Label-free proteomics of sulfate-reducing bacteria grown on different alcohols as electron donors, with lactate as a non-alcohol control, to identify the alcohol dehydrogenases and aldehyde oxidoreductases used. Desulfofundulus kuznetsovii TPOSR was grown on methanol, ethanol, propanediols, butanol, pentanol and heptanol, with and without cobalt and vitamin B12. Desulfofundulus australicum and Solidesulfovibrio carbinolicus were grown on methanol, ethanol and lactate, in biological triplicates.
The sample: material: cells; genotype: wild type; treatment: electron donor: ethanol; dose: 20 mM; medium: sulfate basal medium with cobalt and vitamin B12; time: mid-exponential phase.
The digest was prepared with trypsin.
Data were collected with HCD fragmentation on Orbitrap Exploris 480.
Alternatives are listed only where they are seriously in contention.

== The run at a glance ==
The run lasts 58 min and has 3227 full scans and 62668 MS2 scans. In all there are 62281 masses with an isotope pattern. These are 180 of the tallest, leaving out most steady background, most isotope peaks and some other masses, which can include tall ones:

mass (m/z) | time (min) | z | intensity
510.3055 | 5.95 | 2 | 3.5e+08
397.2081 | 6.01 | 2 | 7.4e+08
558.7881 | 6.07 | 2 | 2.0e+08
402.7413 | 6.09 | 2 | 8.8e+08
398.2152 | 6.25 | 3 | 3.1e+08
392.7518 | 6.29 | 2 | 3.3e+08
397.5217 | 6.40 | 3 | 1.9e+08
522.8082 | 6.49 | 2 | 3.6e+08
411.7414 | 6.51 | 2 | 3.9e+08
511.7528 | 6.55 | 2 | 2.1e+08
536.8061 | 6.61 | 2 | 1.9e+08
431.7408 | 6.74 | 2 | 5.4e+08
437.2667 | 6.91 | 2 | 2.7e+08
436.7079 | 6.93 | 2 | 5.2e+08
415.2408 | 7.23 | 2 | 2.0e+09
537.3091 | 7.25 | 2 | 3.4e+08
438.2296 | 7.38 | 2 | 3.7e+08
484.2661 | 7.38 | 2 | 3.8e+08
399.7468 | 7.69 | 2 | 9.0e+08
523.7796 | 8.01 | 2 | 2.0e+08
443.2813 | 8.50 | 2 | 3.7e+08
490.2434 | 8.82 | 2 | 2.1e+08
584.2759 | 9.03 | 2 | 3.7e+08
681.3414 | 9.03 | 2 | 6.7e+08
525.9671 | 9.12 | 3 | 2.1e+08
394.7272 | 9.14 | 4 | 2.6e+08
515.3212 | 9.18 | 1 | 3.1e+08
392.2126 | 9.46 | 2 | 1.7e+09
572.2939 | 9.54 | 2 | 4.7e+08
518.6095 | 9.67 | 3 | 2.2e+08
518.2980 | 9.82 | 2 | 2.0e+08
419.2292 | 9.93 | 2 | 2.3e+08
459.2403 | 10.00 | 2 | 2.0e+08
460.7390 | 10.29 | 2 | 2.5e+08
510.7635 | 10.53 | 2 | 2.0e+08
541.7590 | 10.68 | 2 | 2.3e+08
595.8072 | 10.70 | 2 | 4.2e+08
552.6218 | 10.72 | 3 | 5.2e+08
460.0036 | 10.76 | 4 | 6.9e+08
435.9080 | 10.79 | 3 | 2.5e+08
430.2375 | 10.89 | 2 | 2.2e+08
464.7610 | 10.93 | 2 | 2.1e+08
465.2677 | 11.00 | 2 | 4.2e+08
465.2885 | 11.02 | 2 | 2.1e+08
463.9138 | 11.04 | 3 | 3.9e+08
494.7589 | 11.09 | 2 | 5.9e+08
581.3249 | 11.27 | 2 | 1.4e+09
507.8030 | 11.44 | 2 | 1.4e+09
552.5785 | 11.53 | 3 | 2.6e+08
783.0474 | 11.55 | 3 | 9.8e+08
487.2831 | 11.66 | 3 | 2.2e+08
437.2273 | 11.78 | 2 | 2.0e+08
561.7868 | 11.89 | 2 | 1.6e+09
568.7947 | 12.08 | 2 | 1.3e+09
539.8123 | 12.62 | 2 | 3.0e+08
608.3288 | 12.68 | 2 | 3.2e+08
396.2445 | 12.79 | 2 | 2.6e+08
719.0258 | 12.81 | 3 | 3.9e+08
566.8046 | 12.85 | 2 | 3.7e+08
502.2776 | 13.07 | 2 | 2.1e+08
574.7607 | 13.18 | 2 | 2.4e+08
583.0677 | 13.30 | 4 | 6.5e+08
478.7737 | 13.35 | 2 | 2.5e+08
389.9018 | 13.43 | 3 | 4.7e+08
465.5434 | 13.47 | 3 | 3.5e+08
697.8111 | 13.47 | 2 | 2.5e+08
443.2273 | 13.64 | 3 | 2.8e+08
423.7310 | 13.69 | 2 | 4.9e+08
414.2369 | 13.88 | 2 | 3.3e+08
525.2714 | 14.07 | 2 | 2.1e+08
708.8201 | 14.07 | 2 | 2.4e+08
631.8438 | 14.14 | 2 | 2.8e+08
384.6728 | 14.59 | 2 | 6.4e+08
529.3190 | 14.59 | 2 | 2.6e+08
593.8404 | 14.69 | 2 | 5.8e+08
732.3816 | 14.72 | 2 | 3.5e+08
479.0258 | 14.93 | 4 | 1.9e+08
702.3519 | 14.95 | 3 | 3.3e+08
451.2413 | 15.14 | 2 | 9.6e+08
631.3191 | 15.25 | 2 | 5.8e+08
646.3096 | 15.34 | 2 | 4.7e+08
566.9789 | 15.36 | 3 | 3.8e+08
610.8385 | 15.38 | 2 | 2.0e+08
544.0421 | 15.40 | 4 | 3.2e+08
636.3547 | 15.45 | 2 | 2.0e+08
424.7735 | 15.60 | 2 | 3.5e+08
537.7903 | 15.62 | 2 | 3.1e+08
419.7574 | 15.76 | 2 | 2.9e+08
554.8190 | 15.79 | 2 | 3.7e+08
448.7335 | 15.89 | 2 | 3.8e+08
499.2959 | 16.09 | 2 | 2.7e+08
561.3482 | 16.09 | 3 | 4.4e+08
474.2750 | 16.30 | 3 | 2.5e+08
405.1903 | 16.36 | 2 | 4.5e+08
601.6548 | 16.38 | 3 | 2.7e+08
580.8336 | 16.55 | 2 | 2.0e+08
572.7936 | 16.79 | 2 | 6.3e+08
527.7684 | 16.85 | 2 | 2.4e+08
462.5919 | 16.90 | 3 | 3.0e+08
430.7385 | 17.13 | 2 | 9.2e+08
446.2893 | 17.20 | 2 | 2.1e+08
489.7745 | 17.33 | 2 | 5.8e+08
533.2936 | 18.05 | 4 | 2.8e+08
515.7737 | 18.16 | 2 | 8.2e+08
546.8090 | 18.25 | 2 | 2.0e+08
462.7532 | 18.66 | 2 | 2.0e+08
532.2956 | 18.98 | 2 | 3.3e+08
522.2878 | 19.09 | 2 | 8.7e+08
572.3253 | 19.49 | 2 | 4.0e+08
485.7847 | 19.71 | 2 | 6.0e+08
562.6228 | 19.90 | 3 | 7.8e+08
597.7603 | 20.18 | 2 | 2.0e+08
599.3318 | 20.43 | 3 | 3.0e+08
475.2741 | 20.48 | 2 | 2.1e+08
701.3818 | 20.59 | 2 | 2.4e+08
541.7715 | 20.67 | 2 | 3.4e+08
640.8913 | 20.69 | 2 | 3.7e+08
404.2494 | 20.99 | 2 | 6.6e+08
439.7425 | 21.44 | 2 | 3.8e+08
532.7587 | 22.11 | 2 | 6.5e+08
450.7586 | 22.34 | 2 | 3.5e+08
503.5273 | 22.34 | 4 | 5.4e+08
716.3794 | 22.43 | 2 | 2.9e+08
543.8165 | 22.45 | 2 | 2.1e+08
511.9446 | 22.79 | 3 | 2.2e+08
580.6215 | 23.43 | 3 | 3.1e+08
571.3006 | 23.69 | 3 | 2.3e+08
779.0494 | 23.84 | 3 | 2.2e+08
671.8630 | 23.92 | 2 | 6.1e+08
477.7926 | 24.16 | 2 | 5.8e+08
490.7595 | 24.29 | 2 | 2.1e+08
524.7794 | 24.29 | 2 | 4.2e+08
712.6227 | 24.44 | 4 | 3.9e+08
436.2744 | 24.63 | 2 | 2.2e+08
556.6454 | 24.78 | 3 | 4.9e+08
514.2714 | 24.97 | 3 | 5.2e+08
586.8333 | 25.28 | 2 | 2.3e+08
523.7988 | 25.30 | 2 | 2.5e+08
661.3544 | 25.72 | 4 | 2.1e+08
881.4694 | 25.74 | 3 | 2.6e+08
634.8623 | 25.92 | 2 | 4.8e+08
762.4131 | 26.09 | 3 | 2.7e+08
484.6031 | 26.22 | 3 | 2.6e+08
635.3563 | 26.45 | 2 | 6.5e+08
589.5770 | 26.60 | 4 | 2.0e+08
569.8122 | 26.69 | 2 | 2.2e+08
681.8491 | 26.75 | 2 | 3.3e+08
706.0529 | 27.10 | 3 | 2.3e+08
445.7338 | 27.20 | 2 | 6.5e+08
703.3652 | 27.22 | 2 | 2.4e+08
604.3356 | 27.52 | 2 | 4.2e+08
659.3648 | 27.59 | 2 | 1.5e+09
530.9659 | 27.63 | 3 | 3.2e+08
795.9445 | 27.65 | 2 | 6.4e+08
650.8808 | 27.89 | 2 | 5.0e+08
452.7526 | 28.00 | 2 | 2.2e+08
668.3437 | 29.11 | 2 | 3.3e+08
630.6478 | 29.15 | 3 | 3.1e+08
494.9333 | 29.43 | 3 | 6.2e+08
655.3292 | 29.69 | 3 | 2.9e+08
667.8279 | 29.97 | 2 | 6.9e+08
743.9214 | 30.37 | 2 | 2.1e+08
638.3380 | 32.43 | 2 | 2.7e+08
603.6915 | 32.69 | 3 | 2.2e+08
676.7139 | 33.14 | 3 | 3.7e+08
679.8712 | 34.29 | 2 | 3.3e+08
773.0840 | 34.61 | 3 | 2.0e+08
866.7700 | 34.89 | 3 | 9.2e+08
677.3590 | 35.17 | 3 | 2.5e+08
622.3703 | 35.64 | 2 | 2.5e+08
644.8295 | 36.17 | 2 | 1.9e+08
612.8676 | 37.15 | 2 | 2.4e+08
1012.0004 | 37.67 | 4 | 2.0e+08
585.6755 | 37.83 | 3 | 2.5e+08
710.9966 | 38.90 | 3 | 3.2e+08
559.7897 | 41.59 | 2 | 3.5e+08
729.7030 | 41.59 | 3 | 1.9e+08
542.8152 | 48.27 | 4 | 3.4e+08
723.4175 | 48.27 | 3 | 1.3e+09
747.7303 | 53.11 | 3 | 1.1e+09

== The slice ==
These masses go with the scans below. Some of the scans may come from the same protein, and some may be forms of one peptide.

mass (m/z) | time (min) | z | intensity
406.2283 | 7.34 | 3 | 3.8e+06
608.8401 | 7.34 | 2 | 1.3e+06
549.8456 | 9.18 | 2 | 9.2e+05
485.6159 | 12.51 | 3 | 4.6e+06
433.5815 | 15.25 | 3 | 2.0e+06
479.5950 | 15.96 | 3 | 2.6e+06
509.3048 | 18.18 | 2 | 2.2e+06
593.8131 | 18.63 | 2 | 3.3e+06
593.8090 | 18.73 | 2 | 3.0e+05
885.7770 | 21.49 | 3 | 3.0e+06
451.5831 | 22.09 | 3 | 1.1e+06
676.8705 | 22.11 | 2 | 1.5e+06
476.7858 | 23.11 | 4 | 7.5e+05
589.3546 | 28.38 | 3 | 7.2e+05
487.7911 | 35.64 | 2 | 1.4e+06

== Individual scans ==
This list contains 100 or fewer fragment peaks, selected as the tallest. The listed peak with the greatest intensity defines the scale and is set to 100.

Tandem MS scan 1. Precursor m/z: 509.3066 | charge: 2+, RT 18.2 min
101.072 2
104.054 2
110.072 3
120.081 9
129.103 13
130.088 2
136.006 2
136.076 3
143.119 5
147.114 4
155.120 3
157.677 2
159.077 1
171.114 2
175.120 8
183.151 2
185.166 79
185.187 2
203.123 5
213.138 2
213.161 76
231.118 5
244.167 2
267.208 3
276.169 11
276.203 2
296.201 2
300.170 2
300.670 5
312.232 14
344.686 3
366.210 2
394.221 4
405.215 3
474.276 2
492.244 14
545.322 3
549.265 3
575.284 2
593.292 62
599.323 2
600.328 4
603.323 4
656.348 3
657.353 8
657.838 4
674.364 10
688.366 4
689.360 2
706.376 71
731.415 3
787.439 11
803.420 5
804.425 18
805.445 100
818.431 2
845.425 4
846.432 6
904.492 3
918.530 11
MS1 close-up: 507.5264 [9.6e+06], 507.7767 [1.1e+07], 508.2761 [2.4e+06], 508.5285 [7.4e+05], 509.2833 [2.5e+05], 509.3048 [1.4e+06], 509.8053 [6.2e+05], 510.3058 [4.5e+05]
Candidate: VLVLTSETR (secure, 99%)
Source protein: Phosphate-specific transport system accessory protein PhoU (phoU, A0A4P6HNI4, Solidesulfovibrio carbinolicus)
Peaks accounted for: [(175.120, "y1+"), (276.169, "y2+"), (405.215, "y3+"), (492.244, "y4+"), (593.292, "y5+"), (706.376, "y6+"), (805.445, "y7+"), (918.530, "y8+"), (213.161, "b2+"), (312.232, "b3+"), (575.284, "y5-H2O+"), (688.366, "y6-H2O+"), (344.686, "y6-H2O++"), (787.439, "y7-H2O+"), (394.221, "y7-H2O++"), (185.166, "a2+")]

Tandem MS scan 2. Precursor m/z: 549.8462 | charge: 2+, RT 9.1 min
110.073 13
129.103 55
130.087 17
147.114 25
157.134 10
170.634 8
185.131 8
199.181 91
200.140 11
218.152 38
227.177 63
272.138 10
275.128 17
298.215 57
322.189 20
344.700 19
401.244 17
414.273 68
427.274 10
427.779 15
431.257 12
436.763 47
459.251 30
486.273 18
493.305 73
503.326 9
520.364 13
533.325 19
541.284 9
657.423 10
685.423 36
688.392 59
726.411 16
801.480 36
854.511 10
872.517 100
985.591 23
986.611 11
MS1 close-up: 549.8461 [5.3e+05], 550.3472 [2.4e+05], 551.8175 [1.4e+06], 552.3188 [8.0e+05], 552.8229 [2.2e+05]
Candidate: ILALHHPVAK (secure, 99%)
Source protein: Phosphate-specific transport system accessory protein PhoU (phoU, A0A4P6HNI4, Solidesulfovibrio carbinolicus)
Peaks accounted for: [(147.114, "y1+"), (218.152, "y2+"), (414.273, "y4+"), (688.392, "y6+"), (344.700, "y6++"), (801.480, "y7+"), (401.244, "y7++"), (872.517, "y8+"), (436.763, "y8++"), (493.305, "y9++"), (227.177, "b2+"), (298.215, "b3+"), (685.423, "b6+"), (129.103, "y1-H2O+"), (130.087, "y1-NH3+"), (200.140, "y2-H2O+"), (199.181, "a2+"), (657.423, "a6+"), (157.134, "int(LA-CO)"), (185.131, "int(LA)"), (275.128, "int(HH)"), (322.189, "int(ALH)"), (459.251, "int(ALHH)"), (110.073, "immonium H")]

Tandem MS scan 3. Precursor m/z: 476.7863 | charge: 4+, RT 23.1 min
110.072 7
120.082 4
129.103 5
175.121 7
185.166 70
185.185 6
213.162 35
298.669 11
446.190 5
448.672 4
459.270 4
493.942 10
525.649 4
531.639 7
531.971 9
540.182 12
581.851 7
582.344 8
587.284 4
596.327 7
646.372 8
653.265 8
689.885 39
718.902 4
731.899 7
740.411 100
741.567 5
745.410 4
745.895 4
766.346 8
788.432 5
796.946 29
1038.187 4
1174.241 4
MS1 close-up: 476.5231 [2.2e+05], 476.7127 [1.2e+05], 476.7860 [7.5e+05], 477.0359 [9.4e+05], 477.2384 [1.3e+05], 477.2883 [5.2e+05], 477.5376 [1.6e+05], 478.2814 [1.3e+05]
Candidate: VLVLTSETRLPVHGNLR (secure, 99%)
Source protein: Phosphate-specific transport system accessory protein PhoU (phoU, A0A4P6HNI4, Solidesulfovibrio carbinolicus)
Peaks accounted for: [(175.121, "y1+"), (459.270, "y4+"), (596.327, "y5+"), (298.669, "y5++"), (581.851, "y10++"), (646.372, "y11++"), (689.885, "y12++"), (740.411, "y13++"), (493.942, "y13+++"), (796.946, "y14++"), (531.639, "y14+++"), (213.162, "b2+"), (731.899, "y13-NH3++"), (788.432, "y14-NH3++"), (185.166, "a2+"), (110.072, "immonium H"), (531.971, "y14+++ isotope")]

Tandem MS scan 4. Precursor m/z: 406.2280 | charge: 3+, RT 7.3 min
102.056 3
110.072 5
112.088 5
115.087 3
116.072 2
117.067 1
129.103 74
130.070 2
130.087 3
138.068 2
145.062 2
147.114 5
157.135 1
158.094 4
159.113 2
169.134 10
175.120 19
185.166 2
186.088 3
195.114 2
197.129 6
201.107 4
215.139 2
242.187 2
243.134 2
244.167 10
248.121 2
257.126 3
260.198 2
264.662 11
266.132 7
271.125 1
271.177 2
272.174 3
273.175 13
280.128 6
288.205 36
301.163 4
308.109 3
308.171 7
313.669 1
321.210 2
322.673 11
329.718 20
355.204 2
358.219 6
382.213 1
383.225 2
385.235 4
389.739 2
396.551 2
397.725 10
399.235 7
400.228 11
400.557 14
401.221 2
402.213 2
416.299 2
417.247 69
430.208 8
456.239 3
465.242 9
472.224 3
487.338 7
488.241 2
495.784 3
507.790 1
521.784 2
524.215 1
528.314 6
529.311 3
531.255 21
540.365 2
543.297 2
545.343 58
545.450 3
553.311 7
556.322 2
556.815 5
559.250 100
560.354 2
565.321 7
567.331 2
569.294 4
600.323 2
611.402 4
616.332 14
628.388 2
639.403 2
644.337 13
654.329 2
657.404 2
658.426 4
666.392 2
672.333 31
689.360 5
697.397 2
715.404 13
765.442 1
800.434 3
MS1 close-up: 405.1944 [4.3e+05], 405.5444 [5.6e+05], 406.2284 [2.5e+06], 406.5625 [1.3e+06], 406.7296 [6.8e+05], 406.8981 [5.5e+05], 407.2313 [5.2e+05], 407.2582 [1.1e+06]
Candidate: SGREEIKEIR (secure, 99%)
Source protein: MobA/MobL protein domain-containing protein (C3Y92_20590, A0A4P6HQT9, Solidesulfovibrio carbinolicus)
Peaks accounted for: [(175.120, "y1+"), (288.205, "y2+"), (417.247, "y3+"), (545.343, "y4+"), (273.175, "y4++"), (658.426, "y5+"), (329.718, "y5++"), (565.321, "y9++"), (145.062, "b2+"), (301.163, "b3+"), (430.208, "b4+"), (559.250, "b5+"), (280.128, "b5++"), (672.333, "b6+"), (800.434, "b7+"), (465.242, "b8++"), (521.784, "b9++"), (158.094, "y1-NH3+"), (271.177, "y2-NH3+"), (399.235, "y3-H2O+"), (528.314, "y4-NH3+"), (264.662, "y4-NH3++"), (321.210, "y5-NH3++"), (385.235, "y6-H2O++"), (556.322, "y9-H2O++"), (556.815, "y9-NH3++"), (271.125, "b5-H2O++"), (654.329, "b6-H2O+"), (456.239, "b8-H2O++"), (117.067, "a2+"), (402.213, "a4+"), (531.255, "a5+"), (644.337, "a6+"), (400.228, "precursor-H2O+++"), (400.557, "precursor-NH3+++"), (215.139, "int(EI-CO)"), (242.187, "int(IK)"), (243.134, "int(EI)"), (102.056, "immonium E"), (112.088, "immonium R-NH3")]

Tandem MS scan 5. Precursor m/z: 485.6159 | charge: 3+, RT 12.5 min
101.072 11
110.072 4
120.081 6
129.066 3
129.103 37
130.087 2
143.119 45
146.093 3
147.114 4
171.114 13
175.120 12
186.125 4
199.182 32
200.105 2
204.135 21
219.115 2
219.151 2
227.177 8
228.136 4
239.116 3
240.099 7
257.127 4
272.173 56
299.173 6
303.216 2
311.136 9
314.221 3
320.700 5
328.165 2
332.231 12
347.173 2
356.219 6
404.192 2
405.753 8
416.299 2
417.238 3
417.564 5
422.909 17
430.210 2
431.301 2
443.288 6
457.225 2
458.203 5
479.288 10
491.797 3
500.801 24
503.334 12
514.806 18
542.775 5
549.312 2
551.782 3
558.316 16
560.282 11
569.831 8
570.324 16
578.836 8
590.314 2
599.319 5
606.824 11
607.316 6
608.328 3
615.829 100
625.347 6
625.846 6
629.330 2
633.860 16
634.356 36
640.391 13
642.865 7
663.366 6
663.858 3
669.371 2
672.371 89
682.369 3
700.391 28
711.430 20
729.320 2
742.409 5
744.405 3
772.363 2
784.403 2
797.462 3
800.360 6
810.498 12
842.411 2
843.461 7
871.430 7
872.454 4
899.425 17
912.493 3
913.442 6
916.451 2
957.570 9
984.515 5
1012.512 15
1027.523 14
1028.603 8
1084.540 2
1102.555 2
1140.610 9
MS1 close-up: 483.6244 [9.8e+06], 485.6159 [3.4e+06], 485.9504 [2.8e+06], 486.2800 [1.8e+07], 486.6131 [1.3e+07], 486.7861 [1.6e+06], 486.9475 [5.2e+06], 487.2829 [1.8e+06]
Candidate: AVQQAFVAHSLKR (secure, 99%)
Source protein: Phosphate-specific transport system accessory protein PhoU (phoU, A0A4P6HNI4, Solidesulfovibrio carbinolicus)
Peaks accounted for: [(175.120, "y1+"), (303.216, "y2+"), (416.299, "y3+"), (503.334, "y4+"), (640.391, "y5+"), (320.700, "y5++"), (711.430, "y6+"), (356.219, "y6++"), (810.498, "y7+"), (405.753, "y7++"), (957.570, "y8+"), (479.288, "y8++"), (1028.603, "y9+"), (514.806, "y9++"), (578.836, "y10++"), (642.865, "y11++"), (171.114, "b2+"), (299.173, "b3+"), (744.405, "b7+"), (569.831, "y10-H2O++"), (570.324, "y10-NH3++"), (633.860, "y11-H2O++"), (634.356, "y11-NH3++"), (143.119, "a2+"), (328.165, "int(QQA)"), (347.173, "int(QAF)"), (101.072, "immonium Q"), (110.072, "immonium H"), (120.081, "immonium F")]
Looks chimeric with: KTLELDPR [z=2] - y2+ 272.173, y5+ 629.330, b6+ 700.391, y6+ 742.409, y7+ 843.461

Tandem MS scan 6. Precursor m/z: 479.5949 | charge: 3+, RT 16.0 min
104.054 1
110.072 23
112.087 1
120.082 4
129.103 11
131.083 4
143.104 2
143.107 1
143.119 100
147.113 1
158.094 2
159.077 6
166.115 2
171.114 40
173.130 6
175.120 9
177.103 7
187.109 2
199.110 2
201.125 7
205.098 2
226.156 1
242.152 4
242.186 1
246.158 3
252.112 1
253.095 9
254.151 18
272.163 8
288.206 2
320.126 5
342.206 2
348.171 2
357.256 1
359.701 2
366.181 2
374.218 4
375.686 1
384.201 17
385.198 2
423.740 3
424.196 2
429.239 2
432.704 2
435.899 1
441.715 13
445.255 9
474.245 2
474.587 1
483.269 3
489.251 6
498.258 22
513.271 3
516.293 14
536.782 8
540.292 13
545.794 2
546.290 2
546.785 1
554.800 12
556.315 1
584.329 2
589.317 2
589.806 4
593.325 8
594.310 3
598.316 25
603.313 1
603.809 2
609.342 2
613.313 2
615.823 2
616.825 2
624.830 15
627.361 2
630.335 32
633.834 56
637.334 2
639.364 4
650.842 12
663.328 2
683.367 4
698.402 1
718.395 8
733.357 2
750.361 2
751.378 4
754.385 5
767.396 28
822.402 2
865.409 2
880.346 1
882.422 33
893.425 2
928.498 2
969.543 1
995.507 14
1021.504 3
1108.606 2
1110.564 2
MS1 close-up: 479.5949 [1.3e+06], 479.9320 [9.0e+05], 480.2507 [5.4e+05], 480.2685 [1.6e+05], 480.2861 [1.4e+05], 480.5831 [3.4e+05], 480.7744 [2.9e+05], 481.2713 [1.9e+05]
Candidate: AVASLLDHNAAQAR (secure, 99%)
Source protein: Phosphate-specific transport system accessory protein PhoU (phoU, A0A4P6HNI4, Solidesulfovibrio carbinolicus)
Peaks accounted for: [(175.120, "y1+"), (246.158, "y2+"), (374.218, "y3+"), (445.255, "y4+"), (516.293, "y5+"), (630.335, "y6+"), (767.396, "y7+"), (384.201, "y7++"), (882.422, "y8+"), (441.715, "y8++"), (995.507, "y9+"), (498.258, "y9++"), (554.800, "y10++"), (598.316, "y11++"), (633.834, "y12++"), (683.367, "y13++"), (171.114, "b2+"), (242.152, "b3+"), (158.094, "y1-NH3+"), (613.313, "y6-NH3+"), (375.686, "y7-NH3++"), (489.251, "y9-H2O++"), (545.794, "y10-H2O++"), (546.290, "y10-NH3++"), (589.317, "y11-H2O++"), (589.806, "y11-NH3++"), (624.830, "y12-H2O++"), (143.119, "a2+"), (131.083, "int(AS-CO)"), (159.077, "int(AS)"), (173.130, "int(SL-CO)"), (201.125, "int(SL)"), (252.112, "int(HN)"), (253.095, "int(DH)"), (254.151, "int(ASL-H2O)"), (272.163, "int(ASL)"), (342.206, "int(LLD)"), (366.181, "int(LDH)"), (429.239, "int(SLLD)"), (110.072, "immonium H"), (112.087, "immonium R-NH3")]

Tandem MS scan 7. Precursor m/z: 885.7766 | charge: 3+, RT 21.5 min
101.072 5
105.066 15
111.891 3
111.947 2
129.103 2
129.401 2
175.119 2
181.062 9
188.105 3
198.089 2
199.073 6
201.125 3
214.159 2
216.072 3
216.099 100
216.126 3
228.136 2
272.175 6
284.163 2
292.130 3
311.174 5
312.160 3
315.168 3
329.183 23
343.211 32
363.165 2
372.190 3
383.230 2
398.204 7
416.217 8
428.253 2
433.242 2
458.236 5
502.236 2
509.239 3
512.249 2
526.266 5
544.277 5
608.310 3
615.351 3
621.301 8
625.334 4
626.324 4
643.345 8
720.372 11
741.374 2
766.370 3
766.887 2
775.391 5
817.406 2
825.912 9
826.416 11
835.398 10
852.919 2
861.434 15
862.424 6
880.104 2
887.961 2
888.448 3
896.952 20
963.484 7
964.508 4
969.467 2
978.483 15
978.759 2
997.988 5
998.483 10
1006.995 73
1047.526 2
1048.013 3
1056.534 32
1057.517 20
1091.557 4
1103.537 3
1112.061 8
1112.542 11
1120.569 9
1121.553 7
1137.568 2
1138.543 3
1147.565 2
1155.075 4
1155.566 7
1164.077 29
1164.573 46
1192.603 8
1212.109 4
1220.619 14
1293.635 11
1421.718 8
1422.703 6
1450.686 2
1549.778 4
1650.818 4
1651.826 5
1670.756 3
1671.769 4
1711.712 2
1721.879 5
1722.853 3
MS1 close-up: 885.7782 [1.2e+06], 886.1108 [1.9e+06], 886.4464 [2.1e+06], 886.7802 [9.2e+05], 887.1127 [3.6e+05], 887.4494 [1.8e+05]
Candidate: SQISQVGYAATQQTTQKDVYDAPR (secure, 99%)
Source protein: MobA/MobL protein domain-containing protein (C3Y92_20590, A0A4P6HQT9, Solidesulfovibrio carbinolicus)
Peaks accounted for: [(175.119, "y1+"), (272.175, "y2+"), (343.211, "y3+"), (458.236, "y4+"), (621.301, "y5+"), (720.372, "y6+"), (835.398, "y7+"), (963.484, "y8+"), (1091.557, "y9+"), (1192.603, "y10+"), (1421.718, "y12+"), (1549.778, "y13+"), (775.391, "y13++"), (1650.818, "y14+"), (825.912, "y14++"), (1721.879, "y15+"), (861.434, "y15++"), (896.952, "y16++"), (978.483, "y17++"), (1006.995, "y18++"), (1056.534, "y19++"), (1120.569, "y20++"), (1164.077, "y21++"), (1220.619, "y22++"), (216.099, "b2+"), (329.183, "b3+"), (416.217, "b4+"), (544.277, "b5+"), (643.345, "b6+"), (817.406, "y14-NH3++"), (852.919, "y15-NH3++"), (888.448, "y16-NH3++"), (969.467, "y17-H2O++"), (997.988, "y18-H2O++"), (998.483, "y18-NH3++"), (1047.526, "y19-H2O++"), (1048.013, "y19-NH3++"), (1155.075, "y21-H2O++"), (1155.566, "y21-NH3++"), (1212.109, "y22-NH3++"), (198.089, "b2-H2O+"), (199.073, "b2-NH3+"), (311.174, "b3-H2O+"), (312.160, "b3-NH3+"), (398.204, "b4-H2O+"), (526.266, "b5-H2O+"), (625.334, "b6-H2O+"), (626.324, "b6-NH3+"), (188.105, "a2+"), (615.351, "a6+"), (880.104, "precursor-NH3+++"), (201.125, "int(IS)"), (228.136, "int(QV)"), (292.130, "int(GYA)"), (315.168, "int(SQV)"), (372.190, "int(QKD)"), (428.253, "int(ISQV)"), (101.072, "immonium Q"), (826.416, "y14++ isotope"), (1164.573, "y21++ isotope"), (1651.826, "y14+ isotope")]

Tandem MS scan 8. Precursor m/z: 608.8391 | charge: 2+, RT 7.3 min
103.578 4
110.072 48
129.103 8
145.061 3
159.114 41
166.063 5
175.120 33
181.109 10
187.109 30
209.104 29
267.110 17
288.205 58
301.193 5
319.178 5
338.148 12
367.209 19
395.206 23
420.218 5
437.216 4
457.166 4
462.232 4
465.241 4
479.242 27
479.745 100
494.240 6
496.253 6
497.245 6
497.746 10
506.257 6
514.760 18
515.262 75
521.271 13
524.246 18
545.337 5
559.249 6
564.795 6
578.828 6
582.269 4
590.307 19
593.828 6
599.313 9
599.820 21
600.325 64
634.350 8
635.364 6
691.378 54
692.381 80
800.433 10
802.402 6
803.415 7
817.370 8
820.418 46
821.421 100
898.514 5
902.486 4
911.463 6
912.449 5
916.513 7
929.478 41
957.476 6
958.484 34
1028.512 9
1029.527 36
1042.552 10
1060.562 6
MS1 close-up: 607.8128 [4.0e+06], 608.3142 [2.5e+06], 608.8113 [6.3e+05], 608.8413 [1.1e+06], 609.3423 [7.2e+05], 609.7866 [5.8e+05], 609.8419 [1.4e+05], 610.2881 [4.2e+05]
Same neutral mass as scan 4, at another charge and at about the same time. Recurring here: scan 4's b2+, b5+, b7+, b8++, y1+, y2+ and y4+.
Candidate: SGREEIKEIR (secure, 99%)
Source protein: MobA/MobL protein domain-containing protein (C3Y92_20590, A0A4P6HQT9, Solidesulfovibrio carbinolicus)
Peaks accounted for: [(175.120, "y1+"), (288.205, "y2+"), (545.337, "y4+"), (916.513, "y7+"), (145.061, "b2+"), (559.249, "b5+"), (800.433, "b7+"), (929.478, "b8+"), (465.241, "b8++"), (1042.552, "b9+"), (898.514, "y7-H2O+"), (911.463, "b8-H2O+"), (912.449, "b8-NH3+"), (599.820, "precursor-H2O++"), (600.325, "precursor-NH3++")]
Looks chimeric with: SVAHEGLTTGSR [z=2] - b2+ 187.109, b4+ 395.206, y5+ 521.271, b5+ 524.246, y6+ 634.350, y7+ 691.378, y8+ 820.418, y9+ 957.476, y10+ 1028.512

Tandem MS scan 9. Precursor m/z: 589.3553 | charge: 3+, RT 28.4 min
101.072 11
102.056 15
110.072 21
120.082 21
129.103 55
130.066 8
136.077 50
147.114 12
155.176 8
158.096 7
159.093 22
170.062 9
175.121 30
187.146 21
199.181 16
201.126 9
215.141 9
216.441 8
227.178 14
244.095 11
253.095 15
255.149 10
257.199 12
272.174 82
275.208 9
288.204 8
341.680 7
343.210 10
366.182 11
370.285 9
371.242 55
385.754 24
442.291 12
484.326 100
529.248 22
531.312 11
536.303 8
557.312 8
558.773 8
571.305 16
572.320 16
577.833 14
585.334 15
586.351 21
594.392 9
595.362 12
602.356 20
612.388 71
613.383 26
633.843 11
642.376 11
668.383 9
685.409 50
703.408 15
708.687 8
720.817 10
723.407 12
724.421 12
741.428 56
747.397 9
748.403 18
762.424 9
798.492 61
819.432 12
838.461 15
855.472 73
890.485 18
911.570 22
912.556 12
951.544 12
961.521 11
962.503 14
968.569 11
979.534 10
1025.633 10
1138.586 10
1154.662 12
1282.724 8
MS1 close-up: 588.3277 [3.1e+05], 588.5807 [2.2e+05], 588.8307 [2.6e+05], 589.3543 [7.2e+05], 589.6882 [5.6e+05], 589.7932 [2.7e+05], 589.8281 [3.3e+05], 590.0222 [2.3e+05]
Candidate: KKWEILLNEQLVPR (secure, 99%)
Source protein: MobA/MobL protein domain-containing protein (C3Y92_20590, A0A4P6HQT9, Solidesulfovibrio carbinolicus)
Peaks accounted for: [(175.121, "y1+"), (272.174, "y2+"), (371.242, "y3+"), (484.326, "y4+"), (612.388, "y5+"), (741.428, "y6+"), (855.472, "y7+"), (968.569, "y8+"), (257.199, "b2+"), (129.103, "b2++"), (572.320, "b4+"), (685.409, "b5+"), (343.210, "b5++"), (798.492, "b6+"), (911.570, "b7+"), (1025.633, "b8+"), (1154.662, "b9+"), (577.833, "b9++"), (1282.724, "b10+"), (158.096, "y1-NH3+"), (255.149, "y2-NH3+"), (595.362, "y5-NH3+"), (951.544, "y8-NH3+"), (668.383, "b5-NH3+"), (199.181, "int(IL-CO)"), (227.178, "int(IL)"), (244.095, "int(NE)"), (557.312, "int(KWEI)"), (101.072, "immonium Q"), (102.056, "immonium E"), (159.093, "immonium W")]

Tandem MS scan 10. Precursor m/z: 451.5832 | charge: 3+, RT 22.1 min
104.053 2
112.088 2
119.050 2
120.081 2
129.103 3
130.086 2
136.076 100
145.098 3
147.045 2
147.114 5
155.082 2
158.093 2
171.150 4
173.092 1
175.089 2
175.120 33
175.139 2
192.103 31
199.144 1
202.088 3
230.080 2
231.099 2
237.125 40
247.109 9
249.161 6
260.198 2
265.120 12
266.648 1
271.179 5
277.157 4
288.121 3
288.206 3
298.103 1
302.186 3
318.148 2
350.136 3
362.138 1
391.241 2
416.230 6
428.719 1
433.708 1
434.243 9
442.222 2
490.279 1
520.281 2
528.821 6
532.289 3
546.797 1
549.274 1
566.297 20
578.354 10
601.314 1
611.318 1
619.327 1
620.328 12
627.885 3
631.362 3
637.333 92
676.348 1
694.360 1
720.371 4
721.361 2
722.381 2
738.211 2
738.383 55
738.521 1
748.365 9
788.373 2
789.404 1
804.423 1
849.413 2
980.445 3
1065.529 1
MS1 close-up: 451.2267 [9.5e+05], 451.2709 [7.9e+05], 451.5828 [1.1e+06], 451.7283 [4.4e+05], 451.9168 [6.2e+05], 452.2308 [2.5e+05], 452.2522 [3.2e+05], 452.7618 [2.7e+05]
Candidate: IFRDVTTEMIK (probable, 90%)
Source protein: Phosphate-specific transport system accessory protein PhoU (phoU, A0A4P6HNI4, Solidesulfovibrio carbinolicus)
Peaks accounted for: [(147.114, "y1+"), (260.198, "y2+"), (391.241, "y3+"), (520.281, "y4+"), (722.381, "y6+"), (546.797, "y9++"), (620.328, "y10++"), (532.289, "b4+"), (266.648, "b4++"), (631.362, "b5+"), (129.103, "y1-H2O+"), (130.086, "y1-NH3+"), (804.423, "y7-NH3+"), (611.318, "y10-H2O++"), (104.053, "immonium M"), (112.088, "immonium R-NH3"), (120.081, "immonium F")]

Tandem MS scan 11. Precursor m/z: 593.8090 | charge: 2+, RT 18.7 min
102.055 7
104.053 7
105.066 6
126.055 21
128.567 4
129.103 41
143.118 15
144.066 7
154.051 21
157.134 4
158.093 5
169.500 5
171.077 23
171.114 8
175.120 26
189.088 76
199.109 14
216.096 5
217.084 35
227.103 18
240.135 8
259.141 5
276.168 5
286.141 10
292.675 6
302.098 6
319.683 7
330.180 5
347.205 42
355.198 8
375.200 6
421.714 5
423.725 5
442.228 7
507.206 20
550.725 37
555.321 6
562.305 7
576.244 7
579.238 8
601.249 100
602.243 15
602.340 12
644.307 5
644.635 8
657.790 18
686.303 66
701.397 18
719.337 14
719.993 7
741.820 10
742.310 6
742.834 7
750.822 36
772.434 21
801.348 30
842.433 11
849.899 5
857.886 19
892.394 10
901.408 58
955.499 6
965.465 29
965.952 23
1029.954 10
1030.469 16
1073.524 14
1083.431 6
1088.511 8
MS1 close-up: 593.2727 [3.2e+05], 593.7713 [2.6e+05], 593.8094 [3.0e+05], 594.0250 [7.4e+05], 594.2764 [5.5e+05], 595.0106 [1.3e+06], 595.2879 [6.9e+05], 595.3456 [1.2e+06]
Candidate: LGDEAVNIAER (probable, 90%)
Source protein: Phosphate-specific transport system accessory protein PhoU (phoU, A0A4P6HNI4, Solidesulfovibrio carbinolicus)
Peaks accounted for: [(175.120, "y1+"), (375.200, "y3+"), (701.397, "y6+"), (772.434, "y7+"), (1073.524, "y10+"), (171.114, "b2+"), (286.141, "b3+"), (158.093, "y1-NH3+"), (143.118, "a2+"), (102.055, "immonium E")]

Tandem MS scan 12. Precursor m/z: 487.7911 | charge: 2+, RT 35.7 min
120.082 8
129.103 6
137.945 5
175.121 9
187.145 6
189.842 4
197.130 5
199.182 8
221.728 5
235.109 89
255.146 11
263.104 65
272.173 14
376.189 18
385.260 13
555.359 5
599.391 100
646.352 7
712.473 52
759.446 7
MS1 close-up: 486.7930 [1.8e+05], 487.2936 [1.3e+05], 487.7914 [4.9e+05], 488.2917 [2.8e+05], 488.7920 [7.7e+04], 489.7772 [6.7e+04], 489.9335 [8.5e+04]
Candidate: DFLLTLPR (secure, 99%)
Source protein: MobA/MobL protein domain-containing protein (C3Y92_20590, A0A4P6HQT9, Solidesulfovibrio carbinolicus)
Peaks accounted for: [(175.121, "y1+"), (272.173, "y2+"), (385.260, "y3+"), (599.391, "y5+"), (712.473, "y6+"), (263.104, "b2+"), (376.189, "b3+"), (255.146, "y2-NH3+"), (235.109, "a2+"), (120.082, "immonium F")]

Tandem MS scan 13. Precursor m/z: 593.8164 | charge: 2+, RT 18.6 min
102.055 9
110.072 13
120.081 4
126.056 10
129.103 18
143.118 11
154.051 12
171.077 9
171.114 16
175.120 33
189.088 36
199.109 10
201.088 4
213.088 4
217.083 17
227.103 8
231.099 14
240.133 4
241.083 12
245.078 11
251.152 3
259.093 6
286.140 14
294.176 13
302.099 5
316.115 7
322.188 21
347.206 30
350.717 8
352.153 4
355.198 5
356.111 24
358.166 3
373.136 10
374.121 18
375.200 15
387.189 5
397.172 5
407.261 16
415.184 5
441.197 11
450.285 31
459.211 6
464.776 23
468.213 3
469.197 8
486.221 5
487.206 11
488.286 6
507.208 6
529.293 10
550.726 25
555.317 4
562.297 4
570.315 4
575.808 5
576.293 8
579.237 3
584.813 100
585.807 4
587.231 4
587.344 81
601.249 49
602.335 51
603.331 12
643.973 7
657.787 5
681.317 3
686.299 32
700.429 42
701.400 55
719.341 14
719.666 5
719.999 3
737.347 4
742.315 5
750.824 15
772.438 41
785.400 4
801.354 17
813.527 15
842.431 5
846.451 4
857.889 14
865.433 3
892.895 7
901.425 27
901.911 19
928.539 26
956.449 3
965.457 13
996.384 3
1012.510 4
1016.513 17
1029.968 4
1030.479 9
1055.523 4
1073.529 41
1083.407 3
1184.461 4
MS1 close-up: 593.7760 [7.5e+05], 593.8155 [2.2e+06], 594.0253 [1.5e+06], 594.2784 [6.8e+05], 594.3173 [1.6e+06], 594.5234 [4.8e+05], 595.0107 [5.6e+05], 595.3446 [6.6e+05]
Same precursor as scan 11 and at about the same time. Shared peaks include that scan's b2+, b3+, y1+, y3+, y6+, y7+ and y10+.
Candidate: LGDEAVNIAER (probable, 90%)
Source protein: Phosphate-specific transport system accessory protein PhoU (phoU, A0A4P6HNI4, Solidesulfovibrio carbinolicus)
Peaks accounted for: [(175.120, "y1+"), (375.200, "y3+"), (488.286, "y4+"), (602.335, "y5+"), (701.400, "y6+"), (772.438, "y7+"), (1016.513, "y9+"), (1073.529, "y10+"), (171.114, "b2+"), (286.140, "b3+"), (415.184, "b4+"), (486.221, "b5+"), (1012.510, "b10+"), (1055.523, "y10-H2O+"), (397.172, "b4-H2O+"), (468.213, "b5-H2O+"), (681.317, "b7-H2O+"), (865.433, "b9-H2O+"), (143.118, "a2+"), (387.189, "a4+"), (584.813, "precursor-H2O++"), (302.099, "int(GDE)"), (316.115, "int(DEA)"), (373.136, "int(GDEA)"), (102.055, "immonium E")]
Looks chimeric with: EEDLLHKFR [z=2] - b2+ 259.093, y2+ 322.188, b3+ 374.121, y3+ 450.285, b4+ 487.206, y4+ 587.344, y5+ 700.429, b6+ 737.347, y7+ 928.539

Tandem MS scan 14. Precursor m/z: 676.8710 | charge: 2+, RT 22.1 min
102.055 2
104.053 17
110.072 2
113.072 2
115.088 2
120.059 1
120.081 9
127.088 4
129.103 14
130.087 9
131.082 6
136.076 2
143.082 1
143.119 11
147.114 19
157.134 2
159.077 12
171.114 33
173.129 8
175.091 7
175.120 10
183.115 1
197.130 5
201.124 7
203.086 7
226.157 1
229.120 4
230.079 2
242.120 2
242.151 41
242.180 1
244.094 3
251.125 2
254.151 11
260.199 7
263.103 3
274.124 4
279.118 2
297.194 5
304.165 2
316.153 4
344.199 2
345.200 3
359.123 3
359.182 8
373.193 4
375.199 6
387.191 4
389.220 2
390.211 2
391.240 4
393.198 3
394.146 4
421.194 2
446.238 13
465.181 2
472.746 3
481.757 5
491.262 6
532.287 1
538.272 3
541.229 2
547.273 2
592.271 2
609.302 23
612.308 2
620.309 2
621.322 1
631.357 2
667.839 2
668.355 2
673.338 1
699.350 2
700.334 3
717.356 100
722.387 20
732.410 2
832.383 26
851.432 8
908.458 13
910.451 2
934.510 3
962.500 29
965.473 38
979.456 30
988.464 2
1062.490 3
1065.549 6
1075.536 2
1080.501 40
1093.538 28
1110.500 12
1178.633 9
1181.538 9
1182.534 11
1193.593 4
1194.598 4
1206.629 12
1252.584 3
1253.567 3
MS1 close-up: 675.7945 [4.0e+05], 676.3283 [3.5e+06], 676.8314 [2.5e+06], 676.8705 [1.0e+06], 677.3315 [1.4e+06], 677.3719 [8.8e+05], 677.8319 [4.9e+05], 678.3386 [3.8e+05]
The same neutral mass as scan 10, in a different charge state and at about the same time. Shared peaks include that scan's b4+, b5+, y1+, y2+, y3+ and y6+.
Candidate: IFRDVTTEMIK (secure, 99%)
Source protein: Phosphate-specific transport system accessory protein PhoU (phoU, A0A4P6HNI4, Solidesulfovibrio carbinolicus)
Peaks accounted for: [(147.114, "y1+"), (260.199, "y2+"), (391.240, "y3+"), (621.322, "y5+"), (722.387, "y6+"), (532.287, "b4+"), (631.357, "b5+"), (732.410, "b6+"), (962.500, "b8+"), (481.757, "b8++"), (1093.538, "b9+"), (547.273, "b9++"), (1206.629, "b10+"), (129.103, "y1-H2O+"), (130.087, "y1-NH3+"), (472.746, "b8-H2O++"), (1075.536, "b9-H2O+"), (538.272, "b9-H2O++"), (934.510, "a8+"), (1065.549, "a9+"), (1178.633, "a10+"), (668.355, "precursor-NH3++"), (316.153, "int(DVT)"), (102.055, "immonium E"), (104.053, "immonium M"), (120.081, "immonium F")]

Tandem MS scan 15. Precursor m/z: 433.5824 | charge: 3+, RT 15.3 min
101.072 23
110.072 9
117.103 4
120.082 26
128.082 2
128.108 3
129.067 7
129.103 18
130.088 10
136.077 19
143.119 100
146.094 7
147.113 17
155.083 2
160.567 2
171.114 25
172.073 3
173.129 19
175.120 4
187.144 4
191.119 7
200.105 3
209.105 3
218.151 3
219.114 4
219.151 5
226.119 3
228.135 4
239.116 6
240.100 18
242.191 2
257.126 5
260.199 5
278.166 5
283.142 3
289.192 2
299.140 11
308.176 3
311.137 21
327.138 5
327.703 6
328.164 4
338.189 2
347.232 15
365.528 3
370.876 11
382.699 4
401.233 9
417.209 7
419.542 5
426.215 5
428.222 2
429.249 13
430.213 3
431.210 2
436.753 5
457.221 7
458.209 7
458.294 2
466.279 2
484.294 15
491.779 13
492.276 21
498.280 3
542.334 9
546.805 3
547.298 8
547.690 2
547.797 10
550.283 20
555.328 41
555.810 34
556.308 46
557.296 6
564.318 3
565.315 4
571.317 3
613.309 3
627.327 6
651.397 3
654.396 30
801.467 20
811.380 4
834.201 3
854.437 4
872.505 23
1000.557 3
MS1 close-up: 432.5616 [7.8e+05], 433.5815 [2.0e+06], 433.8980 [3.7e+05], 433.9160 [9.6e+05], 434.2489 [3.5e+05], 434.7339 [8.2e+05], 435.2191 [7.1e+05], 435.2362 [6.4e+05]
Relative to scan 5, this peptide measures about 156.10 Da lighter. Shared peaks include that scan's b2+. Shifted by that mass: that scan's y2+ to 147.113 (y1+ here), y3+ to 260.199 (y2+ here), y4+ to 347.232 (y3+ here), y5+ to 484.294 (y4+ here), y6+ to 555.328 (y5+ here).
Candidate: AVQQAFVAHSLK (secure, 99%)
Source protein: Phosphate-specific transport system accessory protein PhoU (phoU, A0A4P6HNI4, Solidesulfovibrio carbinolicus)
Peaks accounted for: [(147.113, "y1+"), (260.199, "y2+"), (347.232, "y3+"), (484.294, "y4+"), (555.328, "y5+"), (278.166, "y5++"), (654.396, "y6+"), (327.703, "y6++"), (801.467, "y7+"), (401.233, "y7++"), (872.505, "y8+"), (436.753, "y8++"), (1000.557, "y9+"), (171.114, "b2+"), (129.103, "y1-H2O+"), (130.088, "y1-NH3+"), (466.279, "y4-H2O+"), (491.779, "y9-H2O++"), (492.276, "y9-NH3++"), (555.810, "y10-H2O++"), (556.308, "y10-NH3++"), (627.327, "b6-H2O+"), (143.119, "a2+"), (191.119, "int(AF-CO)"), (200.105, "int(QA)"), (209.105, "int(AH)"), (219.114, "int(AF)"), (228.135, "int(VQ)"), (257.126, "int(QQ)"), (308.176, "int(VAH)"), (328.164, "int(QQA)"), (101.072, "immonium Q"), (110.072, "immonium H"), (120.082, "immonium F")]

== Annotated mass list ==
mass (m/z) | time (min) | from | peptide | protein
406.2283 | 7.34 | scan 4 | SGREEIKEIR | MobA/MobL protein domain-containing protein (A0A4P6HQT9)
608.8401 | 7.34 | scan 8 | SGREEIKEIR | MobA/MobL protein domain-containing protein (A0A4P6HQT9)
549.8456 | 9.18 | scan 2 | ILALHHPVAK | phoU
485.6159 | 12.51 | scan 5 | AVQQAFVAHSLKR | phoU
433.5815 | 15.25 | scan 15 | AVQQAFVAHSLK | phoU
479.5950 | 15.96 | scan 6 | AVASLLDHNAAQAR | phoU
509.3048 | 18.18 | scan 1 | VLVLTSETR | phoU
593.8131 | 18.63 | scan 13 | LGDEAVNIAER | phoU
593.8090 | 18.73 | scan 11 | LGDEAVNIAER | phoU
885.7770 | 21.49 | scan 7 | SQISQVGYAATQQTTQKDVYDAPR | MobA/MobL protein domain-containing protein (A0A4P6HQT9)
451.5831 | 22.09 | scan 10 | IFRDVTTEMIK | phoU
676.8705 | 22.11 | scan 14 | IFRDVTTEMIK | phoU
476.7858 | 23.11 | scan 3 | VLVLTSETRLPVHGNLR | phoU
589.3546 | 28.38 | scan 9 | KKWEILLNEQLVPR | MobA/MobL protein domain-containing protein (A0A4P6HQT9)
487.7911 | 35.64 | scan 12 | DFLLTLPR | MobA/MobL protein domain-containing protein (A0A4P6HQT9)

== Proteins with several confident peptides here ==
- Scans 1, 2, 3, 5, 6, 10, 11, 13, 14 and 15: 8 peptides of Phosphate-specific transport system accessory protein PhoU (phoU, A0A4P6HNI4, Solidesulfovibrio carbinolicus). These scans cover residues 30-43, 66-75, 93-120, 162-172 and 180-192 of its 225 residues.
- Scans 4, 7, 8, 9 and 12: 4 peptides of MobA/MobL protein domain-containing protein (C3Y92_20590, A0A4P6HQT9, Solidesulfovibrio carbinolicus). These scans cover residues 85-92, 172-195 and 257-280 of its 283 residues.